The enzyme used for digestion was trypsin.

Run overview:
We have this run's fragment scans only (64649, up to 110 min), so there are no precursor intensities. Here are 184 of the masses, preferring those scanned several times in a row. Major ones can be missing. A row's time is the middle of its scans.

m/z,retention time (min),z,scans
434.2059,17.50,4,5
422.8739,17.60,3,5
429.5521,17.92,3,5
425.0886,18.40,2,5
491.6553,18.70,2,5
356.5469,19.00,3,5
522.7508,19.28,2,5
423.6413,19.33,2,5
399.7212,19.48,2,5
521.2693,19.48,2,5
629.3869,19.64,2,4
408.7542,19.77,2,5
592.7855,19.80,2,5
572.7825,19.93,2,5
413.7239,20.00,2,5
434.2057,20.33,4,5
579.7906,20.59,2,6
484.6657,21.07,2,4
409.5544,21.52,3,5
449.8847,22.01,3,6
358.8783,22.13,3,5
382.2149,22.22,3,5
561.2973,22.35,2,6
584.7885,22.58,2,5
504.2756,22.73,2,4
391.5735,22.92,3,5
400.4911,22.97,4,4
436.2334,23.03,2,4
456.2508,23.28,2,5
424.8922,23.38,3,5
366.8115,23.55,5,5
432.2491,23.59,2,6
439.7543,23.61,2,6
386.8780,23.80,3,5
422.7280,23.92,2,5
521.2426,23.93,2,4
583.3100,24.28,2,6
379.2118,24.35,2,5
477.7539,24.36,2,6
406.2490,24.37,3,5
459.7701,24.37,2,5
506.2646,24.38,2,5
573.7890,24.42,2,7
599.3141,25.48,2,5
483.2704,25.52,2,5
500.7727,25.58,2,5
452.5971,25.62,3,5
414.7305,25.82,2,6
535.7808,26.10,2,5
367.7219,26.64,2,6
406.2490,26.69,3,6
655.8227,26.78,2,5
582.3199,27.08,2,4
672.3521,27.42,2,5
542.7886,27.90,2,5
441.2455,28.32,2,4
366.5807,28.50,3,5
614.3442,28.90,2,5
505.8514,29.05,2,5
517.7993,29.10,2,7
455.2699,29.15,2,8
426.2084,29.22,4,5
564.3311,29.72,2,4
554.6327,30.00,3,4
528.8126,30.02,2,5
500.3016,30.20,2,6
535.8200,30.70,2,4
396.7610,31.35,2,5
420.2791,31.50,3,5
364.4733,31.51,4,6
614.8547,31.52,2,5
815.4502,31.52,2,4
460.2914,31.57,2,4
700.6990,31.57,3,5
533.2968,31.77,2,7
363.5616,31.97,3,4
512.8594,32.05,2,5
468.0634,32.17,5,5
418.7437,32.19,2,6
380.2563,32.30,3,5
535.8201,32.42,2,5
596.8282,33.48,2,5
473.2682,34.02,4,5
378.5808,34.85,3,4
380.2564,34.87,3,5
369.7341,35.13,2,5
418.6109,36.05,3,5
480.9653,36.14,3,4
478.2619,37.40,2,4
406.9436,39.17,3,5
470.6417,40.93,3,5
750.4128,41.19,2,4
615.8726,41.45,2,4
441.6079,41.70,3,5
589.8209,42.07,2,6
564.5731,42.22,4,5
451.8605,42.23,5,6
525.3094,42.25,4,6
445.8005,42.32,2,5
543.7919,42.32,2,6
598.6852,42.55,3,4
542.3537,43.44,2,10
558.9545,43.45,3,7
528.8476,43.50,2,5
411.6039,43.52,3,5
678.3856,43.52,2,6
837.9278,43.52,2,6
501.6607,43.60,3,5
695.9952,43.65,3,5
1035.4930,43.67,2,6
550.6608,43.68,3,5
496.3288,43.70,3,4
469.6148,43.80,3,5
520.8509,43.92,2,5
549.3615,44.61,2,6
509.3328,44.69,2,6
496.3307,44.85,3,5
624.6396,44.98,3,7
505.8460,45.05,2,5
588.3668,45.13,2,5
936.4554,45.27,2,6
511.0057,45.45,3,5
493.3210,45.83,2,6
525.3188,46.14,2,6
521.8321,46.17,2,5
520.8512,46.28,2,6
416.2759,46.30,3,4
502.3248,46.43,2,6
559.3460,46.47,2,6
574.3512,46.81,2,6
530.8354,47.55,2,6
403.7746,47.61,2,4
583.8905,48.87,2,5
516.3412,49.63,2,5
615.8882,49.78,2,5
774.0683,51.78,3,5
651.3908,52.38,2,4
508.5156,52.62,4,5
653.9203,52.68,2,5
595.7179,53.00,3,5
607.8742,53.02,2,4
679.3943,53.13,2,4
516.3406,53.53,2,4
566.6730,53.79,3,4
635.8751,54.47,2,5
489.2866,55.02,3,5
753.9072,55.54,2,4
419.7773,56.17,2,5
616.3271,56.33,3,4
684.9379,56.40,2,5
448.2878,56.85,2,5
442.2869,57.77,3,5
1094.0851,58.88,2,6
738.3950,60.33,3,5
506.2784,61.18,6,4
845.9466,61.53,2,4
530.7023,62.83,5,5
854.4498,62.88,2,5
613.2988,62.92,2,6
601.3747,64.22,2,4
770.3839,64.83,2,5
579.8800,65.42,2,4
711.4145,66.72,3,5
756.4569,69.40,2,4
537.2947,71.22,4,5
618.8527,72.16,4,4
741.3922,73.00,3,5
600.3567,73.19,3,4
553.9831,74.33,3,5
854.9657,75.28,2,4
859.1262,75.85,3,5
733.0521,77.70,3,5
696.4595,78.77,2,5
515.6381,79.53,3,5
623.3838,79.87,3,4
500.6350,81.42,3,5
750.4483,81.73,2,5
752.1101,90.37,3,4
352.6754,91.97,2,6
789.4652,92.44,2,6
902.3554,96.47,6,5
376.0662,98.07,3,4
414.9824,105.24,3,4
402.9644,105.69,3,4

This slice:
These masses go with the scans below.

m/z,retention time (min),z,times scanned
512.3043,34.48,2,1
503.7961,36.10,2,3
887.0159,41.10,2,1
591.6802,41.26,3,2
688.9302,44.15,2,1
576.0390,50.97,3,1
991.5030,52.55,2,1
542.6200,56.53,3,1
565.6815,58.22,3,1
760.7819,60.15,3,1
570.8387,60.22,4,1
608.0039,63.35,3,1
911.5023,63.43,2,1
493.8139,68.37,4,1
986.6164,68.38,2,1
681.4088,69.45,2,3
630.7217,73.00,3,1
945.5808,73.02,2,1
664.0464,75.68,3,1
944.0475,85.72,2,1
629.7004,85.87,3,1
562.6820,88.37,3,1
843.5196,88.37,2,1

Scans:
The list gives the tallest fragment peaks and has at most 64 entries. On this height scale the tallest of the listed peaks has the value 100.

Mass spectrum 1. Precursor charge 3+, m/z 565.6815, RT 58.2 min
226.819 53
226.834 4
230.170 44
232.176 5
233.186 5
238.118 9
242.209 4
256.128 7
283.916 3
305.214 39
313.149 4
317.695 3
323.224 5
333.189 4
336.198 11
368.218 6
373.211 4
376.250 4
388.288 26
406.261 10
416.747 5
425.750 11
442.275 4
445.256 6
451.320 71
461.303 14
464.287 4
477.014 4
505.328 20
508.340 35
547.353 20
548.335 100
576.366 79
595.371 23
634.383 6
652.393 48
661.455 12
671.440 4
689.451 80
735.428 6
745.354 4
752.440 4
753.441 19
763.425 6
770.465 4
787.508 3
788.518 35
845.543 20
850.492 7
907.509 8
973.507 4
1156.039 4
Top candidate: [+304.2071]-TVAIVGPTGSGK[+304.2071]
Chance of being right: 0.99
Labelled peaks:
ion	m/z
b4	689.451
b3	576.366
y1	451.320
y4	652.393
intact tag	305.214
y2	508.340
b5	788.518
y3	595.371
b2	505.328
b6	845.543
y5	753.441
a4	661.455
y6++	425.750
b1	406.261
int GPT-H2O	238.118
y7	907.509
y6	850.492
int GPT	256.128
y7-H2O++	445.256
y5-H2O++	368.218
y5-H2O	735.428
y4-H2O	634.383
y6-H2O++	416.747
int GPTG	313.149
b4-H2O	671.440
y4-H2O++	317.695

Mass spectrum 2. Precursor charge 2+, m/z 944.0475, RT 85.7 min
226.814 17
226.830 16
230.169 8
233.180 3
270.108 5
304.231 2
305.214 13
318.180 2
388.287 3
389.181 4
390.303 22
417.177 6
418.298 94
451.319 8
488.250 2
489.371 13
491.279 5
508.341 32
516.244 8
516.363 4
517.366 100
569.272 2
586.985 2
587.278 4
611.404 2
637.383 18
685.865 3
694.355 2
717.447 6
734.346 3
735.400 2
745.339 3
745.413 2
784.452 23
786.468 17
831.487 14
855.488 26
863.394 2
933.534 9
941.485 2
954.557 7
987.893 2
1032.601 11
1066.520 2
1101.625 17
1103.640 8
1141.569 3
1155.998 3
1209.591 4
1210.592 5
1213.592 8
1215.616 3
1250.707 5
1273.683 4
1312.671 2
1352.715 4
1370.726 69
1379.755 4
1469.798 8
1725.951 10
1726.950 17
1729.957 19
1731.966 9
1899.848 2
Top candidate: [+304.2071]-LVPGDFVAFEGK[+304.2071]
Chance of being right: 0.99
Labelled peaks:
ion	m/z
b2	517.366
b1	418.298
y10	1370.726
y2	508.341
y5	855.488
y4	784.452
a1	390.303
y3	637.383
b5	786.468
y7	1101.625
a2	489.371
intact tag	305.214
b7	1032.601
b6	933.534
b8	1103.640
int PGDFV	516.244
y11	1469.798
y1	451.319
y6	954.557
int PGDF	417.177
b9	1250.707
int PGD	270.108
b10	1379.755
y10-H2O	1352.715
int PGDFVA	587.278
y9	1273.683
y10++	685.865
y11++	735.400
int FVA	318.180

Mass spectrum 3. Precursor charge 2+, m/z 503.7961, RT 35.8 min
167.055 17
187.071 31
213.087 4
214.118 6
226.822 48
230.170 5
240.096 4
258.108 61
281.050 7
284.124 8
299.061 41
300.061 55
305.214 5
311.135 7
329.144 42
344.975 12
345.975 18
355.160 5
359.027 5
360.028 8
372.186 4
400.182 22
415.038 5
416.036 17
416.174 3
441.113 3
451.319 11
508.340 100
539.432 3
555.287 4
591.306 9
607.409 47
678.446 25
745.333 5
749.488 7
Top candidate: DAAAAVGK[+304.2071]
Chance of being right: 0.99
Labelled peaks:
ion	m/z
y2	508.340
b3	258.108
y3	607.409
b4	329.144
b2	187.071
y4	678.446
b5	400.182
y1	451.319
y5	749.488
b4-H2O	311.135
int AAA	214.118
intact tag	305.214
a5	372.186
b3-H2O	240.096

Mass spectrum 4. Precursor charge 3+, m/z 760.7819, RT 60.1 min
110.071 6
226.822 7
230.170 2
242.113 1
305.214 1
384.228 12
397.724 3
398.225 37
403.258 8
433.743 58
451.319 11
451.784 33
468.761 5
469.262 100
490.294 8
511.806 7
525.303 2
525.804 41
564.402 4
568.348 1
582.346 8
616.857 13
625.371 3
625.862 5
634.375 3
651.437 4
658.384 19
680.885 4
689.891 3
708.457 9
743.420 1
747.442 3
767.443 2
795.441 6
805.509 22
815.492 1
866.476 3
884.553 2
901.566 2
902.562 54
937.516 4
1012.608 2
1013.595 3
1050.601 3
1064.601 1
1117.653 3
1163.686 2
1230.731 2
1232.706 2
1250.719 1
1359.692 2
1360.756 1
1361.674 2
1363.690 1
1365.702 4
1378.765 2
Top candidate: [+304.2071]-GGAPAHAALLSQPPGSLK[+304.2071]
Chance of being right: 0.99
Labelled peaks:
ion	m/z
b8++	469.262
b7++	433.743
y6	902.562
b9++	525.804
b6++	398.225
y6++	451.784
y5	805.509
b5	658.384
b11-H2O++	616.857
y1	451.319
y4	708.457
y5++	403.258
b10++	582.346
b3	490.294
b6	795.441
immonium H	110.071
b11++	625.862
y2	564.402
b12-H2O++	680.885
y3	651.437
b8	937.516
b7	866.476
y8	1117.653
b12++	689.891
b9	1050.601
y7-NH3	1013.595
b10	1163.686
y6-H2O	884.553
b12	1378.765
a6	767.443
y9	1230.731
y7-H2O	1012.608
b11-H2O	1232.706
b12-H2O	1360.756
intact tag	305.214
b11	1250.719
int PGS	242.113

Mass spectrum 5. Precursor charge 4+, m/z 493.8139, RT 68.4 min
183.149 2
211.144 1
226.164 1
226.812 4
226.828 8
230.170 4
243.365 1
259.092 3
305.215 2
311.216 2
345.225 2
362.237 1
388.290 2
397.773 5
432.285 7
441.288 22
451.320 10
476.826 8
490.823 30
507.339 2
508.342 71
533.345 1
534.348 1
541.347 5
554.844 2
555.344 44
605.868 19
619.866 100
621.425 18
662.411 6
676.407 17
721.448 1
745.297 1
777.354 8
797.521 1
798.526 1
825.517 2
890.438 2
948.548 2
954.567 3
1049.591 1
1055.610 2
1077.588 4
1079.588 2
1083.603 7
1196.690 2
Top candidate: [+304.2071]-GK[+304.2071]SVEEILGK[+304.2071]
Chance of being right: 0.99
Labelled peaks:
ion	m/z
b6++	619.866
y2	508.342
b5++	555.344
b4++	490.823
b3++	441.288
y3	621.425
b7++	676.407
y1	451.320
b2++	397.773
int EE	259.092
intact tag	305.215
y3++	311.216
y1++	226.164
b1	362.237

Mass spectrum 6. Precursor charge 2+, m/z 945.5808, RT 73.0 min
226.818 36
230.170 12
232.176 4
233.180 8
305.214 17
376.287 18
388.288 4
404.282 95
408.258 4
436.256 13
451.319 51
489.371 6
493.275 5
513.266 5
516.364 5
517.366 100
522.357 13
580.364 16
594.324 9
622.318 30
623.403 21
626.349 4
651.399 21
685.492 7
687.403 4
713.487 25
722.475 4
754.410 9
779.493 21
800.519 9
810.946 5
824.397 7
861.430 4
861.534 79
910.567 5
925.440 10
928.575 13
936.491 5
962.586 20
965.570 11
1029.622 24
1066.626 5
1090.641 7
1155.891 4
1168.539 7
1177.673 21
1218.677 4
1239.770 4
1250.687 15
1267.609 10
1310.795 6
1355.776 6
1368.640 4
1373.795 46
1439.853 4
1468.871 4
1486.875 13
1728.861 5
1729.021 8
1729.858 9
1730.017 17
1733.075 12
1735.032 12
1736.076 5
Top candidate: [+304.2071]-VLPVSQTPLAEK[+304.2071]
Chance of being right: 0.99
Labelled peaks:
ion	m/z
b2	517.366
b1	404.282
y5	861.534
y1	451.319
y10	1373.795
b4	713.487
b7	1029.622
y3	651.399
y8	1177.673
y6	962.586
a1	376.287
intact tag	305.214
y2	580.364
y11	1486.875
b6	928.575
b5	800.519
a4	685.492
y7	1090.641
y10-H2O	1355.776
a2	489.371
b10	1310.795
b6-H2O	910.567
int PVSQT	513.266
b9	1239.770
b11	1439.853
y10++	687.403
y11-H2O	1468.871
Looks chimeric with: [+304.2071]-M[+15.9949]GEWTWGVTAK[+304.2071]/2 at m/z 945.51, with y2 522.357, y3 623.403, y4 722.475, y5 779.493, b4 824.397, b5 925.440, y6 965.570, y7 1066.626, b7 1168.539, b8 1267.609

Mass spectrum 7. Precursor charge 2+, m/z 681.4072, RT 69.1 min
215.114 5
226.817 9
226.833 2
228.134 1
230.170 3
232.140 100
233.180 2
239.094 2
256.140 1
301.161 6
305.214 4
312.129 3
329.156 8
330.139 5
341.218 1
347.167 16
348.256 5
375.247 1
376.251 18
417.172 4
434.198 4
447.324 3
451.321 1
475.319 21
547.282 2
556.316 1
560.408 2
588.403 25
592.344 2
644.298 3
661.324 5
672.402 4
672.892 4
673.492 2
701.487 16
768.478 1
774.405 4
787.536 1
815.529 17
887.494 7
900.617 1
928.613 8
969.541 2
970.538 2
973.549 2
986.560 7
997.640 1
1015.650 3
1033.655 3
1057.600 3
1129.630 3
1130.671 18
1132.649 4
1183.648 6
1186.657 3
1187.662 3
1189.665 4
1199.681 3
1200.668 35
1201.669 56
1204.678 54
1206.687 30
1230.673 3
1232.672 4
Top candidate: [+304.2071]-AVLLNLSN[+0.9840]GR
Chance of being right: 0.99
Labelled peaks:
ion	m/z
y2	232.140
b3	588.403
b2	475.319
b8	1130.671
b1	376.251
b5	815.529
y3	347.167
b4	701.487
y3-H2O	329.156
b6	928.613
y8	887.494
y9	986.560
y6	661.324
a1	348.256
y3-NH3	330.139
y2-NH3	215.114
y4-NH3	417.172
intact tag	305.214
y7	774.405
y4	434.198
precursor-H2O++	672.402
precursor-NH3++	672.892
y6-NH3	644.298
a2	447.324
b7	1015.650
y5	547.282
a4	673.492
a3	560.408
y9-NH3	969.541
int LLN	341.218
b7-H2O	997.640
a5	787.536
int LN	228.134
a6	900.617

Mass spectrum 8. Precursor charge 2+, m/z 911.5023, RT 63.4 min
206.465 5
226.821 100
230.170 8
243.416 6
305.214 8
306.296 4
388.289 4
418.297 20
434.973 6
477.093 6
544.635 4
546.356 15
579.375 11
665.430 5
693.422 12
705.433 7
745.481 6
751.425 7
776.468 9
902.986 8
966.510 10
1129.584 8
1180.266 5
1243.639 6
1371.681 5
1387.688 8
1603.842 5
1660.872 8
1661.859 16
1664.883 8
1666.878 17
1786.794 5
Top candidate: [+304.2071]-IQFYTNGDQK[+304.2071]
Chance of being right: 0.99
Labelled peaks:
ion	m/z
b1	418.297
b2	546.356
b3	693.422
y2	579.375
y6	966.510
y9-NH3	1387.688
y7	1129.584
precursor-NH3++	902.986
intact tag	305.214
y4	751.425
a3	665.430
b9	1371.681

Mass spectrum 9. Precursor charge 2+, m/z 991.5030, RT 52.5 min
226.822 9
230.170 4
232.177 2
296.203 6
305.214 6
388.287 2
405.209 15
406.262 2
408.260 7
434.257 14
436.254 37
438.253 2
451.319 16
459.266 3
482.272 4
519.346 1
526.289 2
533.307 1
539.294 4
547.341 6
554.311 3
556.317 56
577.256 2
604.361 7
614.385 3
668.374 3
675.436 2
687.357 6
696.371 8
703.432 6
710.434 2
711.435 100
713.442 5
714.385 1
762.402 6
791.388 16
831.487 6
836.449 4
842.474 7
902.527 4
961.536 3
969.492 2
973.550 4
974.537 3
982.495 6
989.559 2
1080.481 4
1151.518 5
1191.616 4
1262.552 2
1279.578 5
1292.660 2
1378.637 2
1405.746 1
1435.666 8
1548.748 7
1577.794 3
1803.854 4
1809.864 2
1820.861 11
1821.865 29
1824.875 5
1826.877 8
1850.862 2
Top candidate: [+304.2071]-ELGVQASSDTIGDTER
Chance of being right: 0.99
Labelled peaks:
ion	m/z
y7	791.388
y3	405.209
b1	434.257
y14	1435.666
y15	1548.748
b3	604.361
intact tag	305.214
b4	703.432
precursor-H2O++	982.495
b2	547.341
b5	831.487
y11	1151.518
y12	1279.578
b9	1191.616
b6	902.527
y10	1080.481
b13	1577.794
y5	577.256
a4	675.436
y12-NH3	1262.552
a1	406.262
y13	1378.637
b7	989.559
b10	1292.660
b11	1405.746
a2	519.346

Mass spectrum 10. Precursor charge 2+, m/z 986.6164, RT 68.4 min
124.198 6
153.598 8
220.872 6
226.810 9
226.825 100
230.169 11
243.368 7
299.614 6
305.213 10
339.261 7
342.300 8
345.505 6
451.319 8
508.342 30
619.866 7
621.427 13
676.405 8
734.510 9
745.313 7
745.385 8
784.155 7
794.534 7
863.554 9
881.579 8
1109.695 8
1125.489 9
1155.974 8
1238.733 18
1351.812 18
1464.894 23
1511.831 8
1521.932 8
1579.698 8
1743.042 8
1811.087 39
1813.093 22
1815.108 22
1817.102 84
Same neutral mass as scan 5, in a different charge state and at about the same time. Recurring here: scan 5's b6++, b7++, y1, y2 and y3.
Top candidate: [+304.2071]-GK[+304.2071]SVEEILGK[+304.2071]
Chance of being right: 0.99
Labelled peaks:
ion	m/z
y2	508.342
b8	1464.894
b7	1351.812
b6	1238.733
y3	621.427
intact tag	305.213
y5	863.554
y4	734.510
b9	1521.932
b3	881.579
b5	1109.695
y1	451.319
b7++	676.405
b2	794.534
b6++	619.866

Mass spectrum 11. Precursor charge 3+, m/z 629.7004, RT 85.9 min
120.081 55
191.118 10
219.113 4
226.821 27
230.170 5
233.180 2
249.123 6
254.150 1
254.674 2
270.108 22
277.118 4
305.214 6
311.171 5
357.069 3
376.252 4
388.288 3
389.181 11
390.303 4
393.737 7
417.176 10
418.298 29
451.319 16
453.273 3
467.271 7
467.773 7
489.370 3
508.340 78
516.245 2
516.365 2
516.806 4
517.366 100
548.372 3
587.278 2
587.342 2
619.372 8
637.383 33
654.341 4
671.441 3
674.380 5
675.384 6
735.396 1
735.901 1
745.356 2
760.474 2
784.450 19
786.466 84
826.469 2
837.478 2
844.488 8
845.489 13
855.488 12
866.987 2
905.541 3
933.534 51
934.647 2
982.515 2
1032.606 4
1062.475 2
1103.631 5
The same neutral mass as scan 2, at another charge and at about the same time. Shared peaks include that scan's b7, b8, y1, y2, y3, y4, y5 and y11++.
Top candidate: [+304.2071]-LVPGDFVAFEGK[+304.2071]
Chance of being right: 0.99
Labelled peaks:
ion	m/z
b2	517.366
b5	786.466
y2	508.340
immonium F	120.081
b6	933.534
y3	637.383
b1	418.298
int PGD	270.108
y4	784.450
y1	451.319
y5	855.488
int PGDF	417.176
int AF-CO	191.118
y3-H2O	619.372
int FE-CO	249.123
intact tag	305.214
b8	1103.631
a1	390.303
b7	1032.606
int FE	277.118
int AF	219.113
a6	905.541
a2	489.370
b4	671.441
int PGDFV	516.245
int PGDFVA	587.278
y2++	254.674
y5-H2O	837.478
int VPG	254.150
y11++ M+1	735.901
y11++	735.396

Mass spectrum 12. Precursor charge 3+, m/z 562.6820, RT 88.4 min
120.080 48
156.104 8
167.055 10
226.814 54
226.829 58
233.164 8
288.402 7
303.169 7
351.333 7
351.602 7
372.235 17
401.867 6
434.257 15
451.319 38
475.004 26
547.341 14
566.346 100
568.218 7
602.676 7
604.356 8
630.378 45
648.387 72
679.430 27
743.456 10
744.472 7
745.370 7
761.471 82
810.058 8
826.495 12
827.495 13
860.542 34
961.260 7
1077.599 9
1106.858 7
Top candidate: [+304.2071]-ELTLVFLDK[+304.2071]
Chance of being right: 0.99
Labelled peaks:
ion	m/z
y2	566.346
b4	761.471
b3	648.387
immonium F	120.080
b3-H2O	630.378
y1	451.319
b5	860.542
y3	679.430
b1	434.257
b2	547.341
y4	826.495
b4-H2O	743.456

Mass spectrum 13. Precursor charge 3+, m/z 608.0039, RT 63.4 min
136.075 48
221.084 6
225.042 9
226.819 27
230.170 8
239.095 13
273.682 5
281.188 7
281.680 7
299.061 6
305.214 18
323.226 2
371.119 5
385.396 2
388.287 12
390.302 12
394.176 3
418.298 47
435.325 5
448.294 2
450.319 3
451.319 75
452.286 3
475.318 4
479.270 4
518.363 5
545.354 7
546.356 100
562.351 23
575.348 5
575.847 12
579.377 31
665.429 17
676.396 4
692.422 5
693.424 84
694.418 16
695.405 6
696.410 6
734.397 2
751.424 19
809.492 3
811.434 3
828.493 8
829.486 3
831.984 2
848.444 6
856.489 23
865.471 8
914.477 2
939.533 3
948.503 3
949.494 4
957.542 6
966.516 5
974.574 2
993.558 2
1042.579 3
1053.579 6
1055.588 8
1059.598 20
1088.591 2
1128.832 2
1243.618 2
The same neutral mass as scan 8, in a different charge state and at about the same time. Shared peaks include that scan's b1, b2, b3, y2, y4 and y6.
Top candidate: [+304.2071]-IQFYTNGDQK[+304.2071]
Chance of being right: 0.99
Labelled peaks:
ion	m/z
b2	546.356
b3	693.424
y1	451.319
immonium Y	136.075
b1	418.298
y2	579.377
b4	856.489
y2-NH3	562.351
y4	751.424
intact tag	305.214
a3	665.429
a1	390.302
y5	865.471
a4	828.493
y2-NH3++	281.680
y5-NH3	848.444
b5	957.542
a2	518.363
y6	966.516
y6-NH3	949.494
b3-NH3	676.396
b5-H2O	939.533
y6-H2O	948.503
y4-NH3	734.397
b8	1243.618

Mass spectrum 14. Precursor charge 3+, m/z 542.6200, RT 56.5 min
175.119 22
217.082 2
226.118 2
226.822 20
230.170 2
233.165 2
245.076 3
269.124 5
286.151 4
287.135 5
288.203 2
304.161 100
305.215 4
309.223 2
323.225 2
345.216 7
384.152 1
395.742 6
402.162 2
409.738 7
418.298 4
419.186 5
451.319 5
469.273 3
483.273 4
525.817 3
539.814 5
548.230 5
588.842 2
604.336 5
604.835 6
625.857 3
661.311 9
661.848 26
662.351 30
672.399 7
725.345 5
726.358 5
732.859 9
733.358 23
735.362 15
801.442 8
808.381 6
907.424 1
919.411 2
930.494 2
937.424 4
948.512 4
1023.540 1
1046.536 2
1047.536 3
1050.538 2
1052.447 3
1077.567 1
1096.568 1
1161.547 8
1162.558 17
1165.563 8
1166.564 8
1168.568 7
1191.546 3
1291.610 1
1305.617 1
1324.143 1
Top candidate: [+304.2071]-LRDEFLEDER
Chance of being right: 0.99
Labelled peaks:
ion	m/z
y2	304.161
b8++ M+1	662.351
b8++	661.848
y1	175.119
y5	661.311
b4-NH3	801.442
b3-NH3	672.399
b3++	345.216
b4++	409.738
y6	808.381
b7++ M+1	604.835
y3	419.186
y4	548.230
b7++	604.336
y2-NH3	287.135
b6++	539.814
b5++	483.273
b5-NH3	948.512
intact tag	305.215
y7	937.424
y2-H2O	286.151
b1	418.298
y8	1052.447
int DE	245.076
int DE-CO	217.082
y3-NH3	402.162
y7-H2O	919.411

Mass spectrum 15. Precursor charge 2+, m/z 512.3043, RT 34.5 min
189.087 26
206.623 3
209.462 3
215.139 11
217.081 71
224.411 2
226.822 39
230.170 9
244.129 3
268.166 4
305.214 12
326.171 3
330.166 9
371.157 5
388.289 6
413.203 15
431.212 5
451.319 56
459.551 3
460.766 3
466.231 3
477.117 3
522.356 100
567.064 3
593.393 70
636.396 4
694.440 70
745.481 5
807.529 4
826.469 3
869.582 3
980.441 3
Top candidate: SEITAAK[+304.2071]
Chance of being right: 0.99
Labelled peaks:
ion	m/z
y2	522.356
b2	217.081
y4	694.440
y3	593.393
y1	451.319
a2	189.087
b4-H2O	413.203
intact tag	305.214
int IT	215.139
b3	330.166
b4	431.212
y5	807.529
int TAA	244.129

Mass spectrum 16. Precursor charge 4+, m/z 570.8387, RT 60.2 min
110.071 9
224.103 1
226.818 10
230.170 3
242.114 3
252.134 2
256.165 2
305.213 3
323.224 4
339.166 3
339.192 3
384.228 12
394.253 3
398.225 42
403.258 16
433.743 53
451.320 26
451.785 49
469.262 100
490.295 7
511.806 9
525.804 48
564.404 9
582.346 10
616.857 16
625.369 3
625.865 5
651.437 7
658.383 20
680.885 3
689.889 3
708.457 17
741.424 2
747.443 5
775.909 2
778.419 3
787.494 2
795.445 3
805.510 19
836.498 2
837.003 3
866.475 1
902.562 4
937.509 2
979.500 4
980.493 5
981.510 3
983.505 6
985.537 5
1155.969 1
Same neutral mass as scan 4, in a different charge state and at about the same time. Shared peaks include scan 4's y1, y2, y3, y4, y5, y5++, y6 and y6++.
Top candidate: [+304.2071]-GGAPAHAALLSQPPGSLK[+304.2071]
Chance of being right: 0.99
Labelled peaks:
ion	m/z
b8++	469.262
b7++	433.743
y6++	451.785
b9++	525.804
b6++	398.225
y1	451.320
b5	658.383
y5	805.510
y4	708.457
b11-H2O++	616.857
y5++	403.258
b10++	582.346
y2	564.404
immonium H	110.071
y3	651.437
b3	490.295
b11++	625.865
y6	902.562
b6	795.445
intact tag	305.213
int PPGS	339.166
b12++	689.889
b12-H2O++	680.885
y5-H2O++	394.253
int PGS	242.114
int PPG	252.134
y5-H2O	787.494
b8	937.509
int AAL	256.165
b7	866.475
int PGS-H2O	224.103

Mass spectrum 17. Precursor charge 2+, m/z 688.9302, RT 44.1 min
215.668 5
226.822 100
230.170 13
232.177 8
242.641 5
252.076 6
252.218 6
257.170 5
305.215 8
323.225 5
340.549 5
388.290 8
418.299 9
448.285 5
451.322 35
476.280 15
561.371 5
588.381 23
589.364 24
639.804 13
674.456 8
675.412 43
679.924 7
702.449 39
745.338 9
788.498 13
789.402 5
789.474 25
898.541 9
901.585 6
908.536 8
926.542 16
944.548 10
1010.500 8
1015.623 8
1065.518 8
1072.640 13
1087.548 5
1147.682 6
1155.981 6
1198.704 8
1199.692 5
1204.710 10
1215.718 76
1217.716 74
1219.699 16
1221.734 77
Top candidate: [+304.2071]-GNLISHK[+304.2071]
Chance of being right: 0.99
Labelled peaks:
ion	m/z
y3	675.412
b4	702.449
y1	451.322
b5	789.474
b3	589.364
y2	588.381
b6	926.542
b2	476.280
y4	788.498
a6	898.541
intact tag	305.215
a4	674.456
b6-H2O	908.536
y6	1015.623
precursor-H2O++	679.924
y5	901.585
a3	561.371
a2	448.285

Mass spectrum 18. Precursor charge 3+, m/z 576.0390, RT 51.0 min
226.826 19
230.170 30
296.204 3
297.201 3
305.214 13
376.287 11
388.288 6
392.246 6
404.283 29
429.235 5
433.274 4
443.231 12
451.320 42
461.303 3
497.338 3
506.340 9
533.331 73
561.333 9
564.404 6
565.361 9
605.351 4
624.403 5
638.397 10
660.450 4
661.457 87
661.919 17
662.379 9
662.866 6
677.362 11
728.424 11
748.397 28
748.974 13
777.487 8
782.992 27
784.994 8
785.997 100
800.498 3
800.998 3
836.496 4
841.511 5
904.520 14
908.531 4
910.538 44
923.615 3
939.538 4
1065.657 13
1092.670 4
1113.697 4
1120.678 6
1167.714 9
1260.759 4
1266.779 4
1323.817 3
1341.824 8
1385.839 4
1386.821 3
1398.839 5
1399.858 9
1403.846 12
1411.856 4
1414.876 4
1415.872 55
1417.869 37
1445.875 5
Top candidate: [+304.2071]-VGGK[+304.2071]DPIK[+304.2071]
Chance of being right: 0.98
Labelled peaks:
ion	m/z
y3	661.457
b5++	533.331
y1	451.320
b1	404.283
y7++	661.919
intact tag	305.214
b5	1065.657
a1	376.287
b7++	638.397
int GGK[+304.2071]D	662.379
y2	564.404
y6-H2O++	624.403
b2	461.303
Looks chimeric with: [+304.2071]-SPGMAHLYNK[+304.2071]/3 at m/z 575.99, with y2 565.361, b4 677.362, y3 728.424, b5 748.397, y4 841.511

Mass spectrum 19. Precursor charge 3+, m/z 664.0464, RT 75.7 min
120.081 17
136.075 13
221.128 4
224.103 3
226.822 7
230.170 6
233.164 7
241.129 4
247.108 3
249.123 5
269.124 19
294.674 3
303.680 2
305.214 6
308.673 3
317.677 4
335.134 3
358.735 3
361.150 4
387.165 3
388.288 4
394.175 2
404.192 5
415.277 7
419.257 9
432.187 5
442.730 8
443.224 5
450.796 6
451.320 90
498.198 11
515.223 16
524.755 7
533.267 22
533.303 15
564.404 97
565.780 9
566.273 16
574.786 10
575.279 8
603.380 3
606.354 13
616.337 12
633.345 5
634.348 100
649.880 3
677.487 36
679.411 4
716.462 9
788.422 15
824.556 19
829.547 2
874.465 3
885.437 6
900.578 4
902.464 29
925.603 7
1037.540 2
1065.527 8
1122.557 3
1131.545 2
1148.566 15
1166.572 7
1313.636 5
Top candidate: [+304.2071]-NNTPGNYTFILK[+304.2071]
Chance of being right: 0.99
Labelled peaks:
ion	m/z
b3	634.348
y2	564.404
y1	451.320
y3	677.487
b6	902.464
y4	824.556
int PGN	269.124
immonium F	120.081
b2	533.303
b5	788.422
b8-H2O	1148.566
immonium Y	136.075
a3	606.354
b3-H2O	616.337
b1	419.257
b7	1065.527
y5	925.603
b8	1166.572
intact tag	305.214
b6-NH3	885.437
int PGNY	432.187
int TF	249.123
b9	1313.636
int TF-CO	221.128
int GNY	335.134
a6	874.465

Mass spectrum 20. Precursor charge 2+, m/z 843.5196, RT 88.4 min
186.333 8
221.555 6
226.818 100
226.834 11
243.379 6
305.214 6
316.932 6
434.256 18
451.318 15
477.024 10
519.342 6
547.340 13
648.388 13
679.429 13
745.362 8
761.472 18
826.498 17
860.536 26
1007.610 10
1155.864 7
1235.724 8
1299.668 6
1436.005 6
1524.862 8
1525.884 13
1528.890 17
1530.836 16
The same neutral mass as scan 12, at another charge and at about the same time. The peaks in common include that scan's b1, b2, b3, b4, b5, y1, y3 and y4.
Top candidate: [+304.2071]-ELTLVFLDK[+304.2071]
Chance of being right: 0.99
Labelled peaks:
ion	m/z
b5	860.536
b1	434.256
b4	761.472
y4	826.498
y1	451.318
b3	648.388
b2	547.340
y3	679.429
b6	1007.610
b8	1235.724
a2	519.342
intact tag	305.214

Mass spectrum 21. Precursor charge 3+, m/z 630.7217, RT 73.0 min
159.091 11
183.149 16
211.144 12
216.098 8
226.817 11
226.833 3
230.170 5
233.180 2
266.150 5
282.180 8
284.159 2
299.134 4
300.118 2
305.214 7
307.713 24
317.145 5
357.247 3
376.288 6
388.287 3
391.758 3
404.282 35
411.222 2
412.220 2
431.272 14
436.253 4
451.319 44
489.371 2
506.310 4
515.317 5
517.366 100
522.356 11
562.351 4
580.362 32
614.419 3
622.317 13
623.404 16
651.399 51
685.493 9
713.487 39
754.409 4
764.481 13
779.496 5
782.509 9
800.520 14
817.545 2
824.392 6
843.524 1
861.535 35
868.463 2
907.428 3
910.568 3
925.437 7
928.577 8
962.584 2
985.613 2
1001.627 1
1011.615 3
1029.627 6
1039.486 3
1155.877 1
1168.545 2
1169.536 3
Same neutral mass as scan 6, at another charge and at about the same time. Recurring here: that scan's b5, b6, b7, y1, y2, y3, y5 and y6.
Top candidate: [+304.2071]-VLPVSQTPLAEK[+304.2071]
Chance of being right: 0.99
Labelled peaks:
ion	m/z
b2	517.366
y3	651.399
y1	451.319
b4	713.487
b1	404.282
y5	861.535
y2	580.362
int LP-CO	183.149
b5	800.520
y5++	431.272
y4	764.481
int LP	211.144
b5-H2O	782.509
a4	685.493
b6	928.577
int PLA	282.180
int SQ	216.098
intact tag	305.214
b7	1029.627
a1	376.288
int PVS-H2O	266.150
int SQT	317.145
y2-H2O	562.351
int SQT-H2O	299.134
b3	614.419
b6-H2O	910.568
b7-H2O	1011.615
a2	489.371
y6	962.584
int PVSQ	412.220
int PLAE	411.222
int PVS	284.159
y5-H2O	843.524
a7	1001.627

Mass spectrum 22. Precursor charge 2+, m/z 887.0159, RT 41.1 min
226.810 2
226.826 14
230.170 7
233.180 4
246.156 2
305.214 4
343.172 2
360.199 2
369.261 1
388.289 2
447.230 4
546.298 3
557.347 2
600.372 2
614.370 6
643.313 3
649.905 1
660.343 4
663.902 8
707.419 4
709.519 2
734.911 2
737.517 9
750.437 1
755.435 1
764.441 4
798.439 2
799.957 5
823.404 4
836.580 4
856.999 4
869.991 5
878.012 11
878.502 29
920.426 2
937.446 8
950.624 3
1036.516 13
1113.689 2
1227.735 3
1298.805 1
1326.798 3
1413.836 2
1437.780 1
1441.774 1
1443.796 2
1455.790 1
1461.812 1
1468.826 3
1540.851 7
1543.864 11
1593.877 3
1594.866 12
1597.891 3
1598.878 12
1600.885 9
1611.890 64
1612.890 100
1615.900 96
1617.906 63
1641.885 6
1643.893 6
Top candidate: [+304.2071]-K[+304.2071]VNYNVSNAR
Chance of being right: 0.99
Labelled peaks:
ion	m/z
precursor-NH3++	878.502
y9	1036.516
precursor-H2O++	878.012
b1	737.517
y8	937.446
b6++	663.902
b5++	614.370
b9++	799.957
b7++	707.419
b8++	764.441
y7	823.404
b2	836.580
y6	660.343
y4	447.230
intact tag	305.214
b5	1227.735
y6-NH3	643.313
b3	950.624
y5	546.298
b6	1326.798
y2	246.156
b4	1113.689
y3-NH3	343.172
y3	360.199
b7	1413.836
y8-NH3	920.426
a1	709.519
b8-H2O++	755.435
a6	1298.805

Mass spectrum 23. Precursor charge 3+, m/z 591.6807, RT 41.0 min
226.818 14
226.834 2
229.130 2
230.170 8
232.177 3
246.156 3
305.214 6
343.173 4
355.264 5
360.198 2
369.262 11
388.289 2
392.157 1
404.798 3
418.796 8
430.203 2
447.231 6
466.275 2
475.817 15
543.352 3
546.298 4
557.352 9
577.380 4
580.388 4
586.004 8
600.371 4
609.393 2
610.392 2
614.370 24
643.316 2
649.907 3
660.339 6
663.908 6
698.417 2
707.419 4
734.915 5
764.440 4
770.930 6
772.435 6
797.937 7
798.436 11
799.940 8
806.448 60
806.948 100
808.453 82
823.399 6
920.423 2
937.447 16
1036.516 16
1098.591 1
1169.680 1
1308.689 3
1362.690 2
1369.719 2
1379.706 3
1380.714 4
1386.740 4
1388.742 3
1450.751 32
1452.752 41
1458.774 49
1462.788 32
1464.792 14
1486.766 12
The same neutral mass as scan 22, at another charge and at about the same time. Recurring here: scan 22's y2, y3, y4, y5, y6, y7, y8 and y9.
Top candidate: [+304.2071]-K[+304.2071]VNYNVSNAR
Chance of being right: 0.99
Labelled peaks:
ion	m/z
b5++	614.370
y9	1036.516
y8	937.447
b3++	475.817
b1++	369.262
b4++	557.352
precursor-NH3+++	586.004
b2++	418.796
intact tag	305.214
y7	823.399
y4	447.231
b6++	663.908
y6	660.339
b8++	764.440
b7++	707.419
y5	546.298
y3-NH3	343.173
y2	246.156
b7-H2O++	698.417
y3	360.198
y8-NH3	920.423
y6-NH3	643.316
y2-NH3	229.130
y4-NH3	430.203
int NYN	392.157

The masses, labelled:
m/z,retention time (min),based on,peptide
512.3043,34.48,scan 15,SEITAAK[+304.2071]
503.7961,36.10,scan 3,DAAAAVGK[+304.2071]
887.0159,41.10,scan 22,[+304.2071]-K[+304.2071]VNYNVSNAR
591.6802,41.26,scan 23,[+304.2071]-K[+304.2071]VNYNVSNAR
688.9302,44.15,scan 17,[+304.2071]-GNLISHK[+304.2071]
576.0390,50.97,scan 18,[+304.2071]-VGGK[+304.2071]DPIK[+304.2071]
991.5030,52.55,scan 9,[+304.2071]-ELGVQASSDTIGDTER
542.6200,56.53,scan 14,[+304.2071]-LRDEFLEDER
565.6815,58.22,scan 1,[+304.2071]-TVAIVGPTGSGK[+304.2071]
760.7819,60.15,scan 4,[+304.2071]-GGAPAHAALLSQPPGSLK[+304.2071]
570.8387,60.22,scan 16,[+304.2071]-GGAPAHAALLSQPPGSLK[+304.2071]
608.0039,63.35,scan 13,[+304.2071]-IQFYTNGDQK[+304.2071]
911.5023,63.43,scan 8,[+304.2071]-IQFYTNGDQK[+304.2071]
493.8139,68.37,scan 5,[+304.2071]-GK[+304.2071]SVEEILGK[+304.2071]
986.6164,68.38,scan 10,[+304.2071]-GK[+304.2071]SVEEILGK[+304.2071]
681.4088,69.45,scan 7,[+304.2071]-AVLLNLSN[+0.9840]GR
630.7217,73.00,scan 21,[+304.2071]-VLPVSQTPLAEK[+304.2071]
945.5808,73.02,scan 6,[+304.2071]-VLPVSQTPLAEK[+304.2071]
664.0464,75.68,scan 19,[+304.2071]-NNTPGNYTFILK[+304.2071]
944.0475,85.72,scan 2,[+304.2071]-LVPGDFVAFEGK[+304.2071]
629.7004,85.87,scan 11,[+304.2071]-LVPGDFVAFEGK[+304.2071]
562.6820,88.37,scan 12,[+304.2071]-ELTLVFLDK[+304.2071]
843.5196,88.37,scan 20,[+304.2071]-ELTLVFLDK[+304.2071]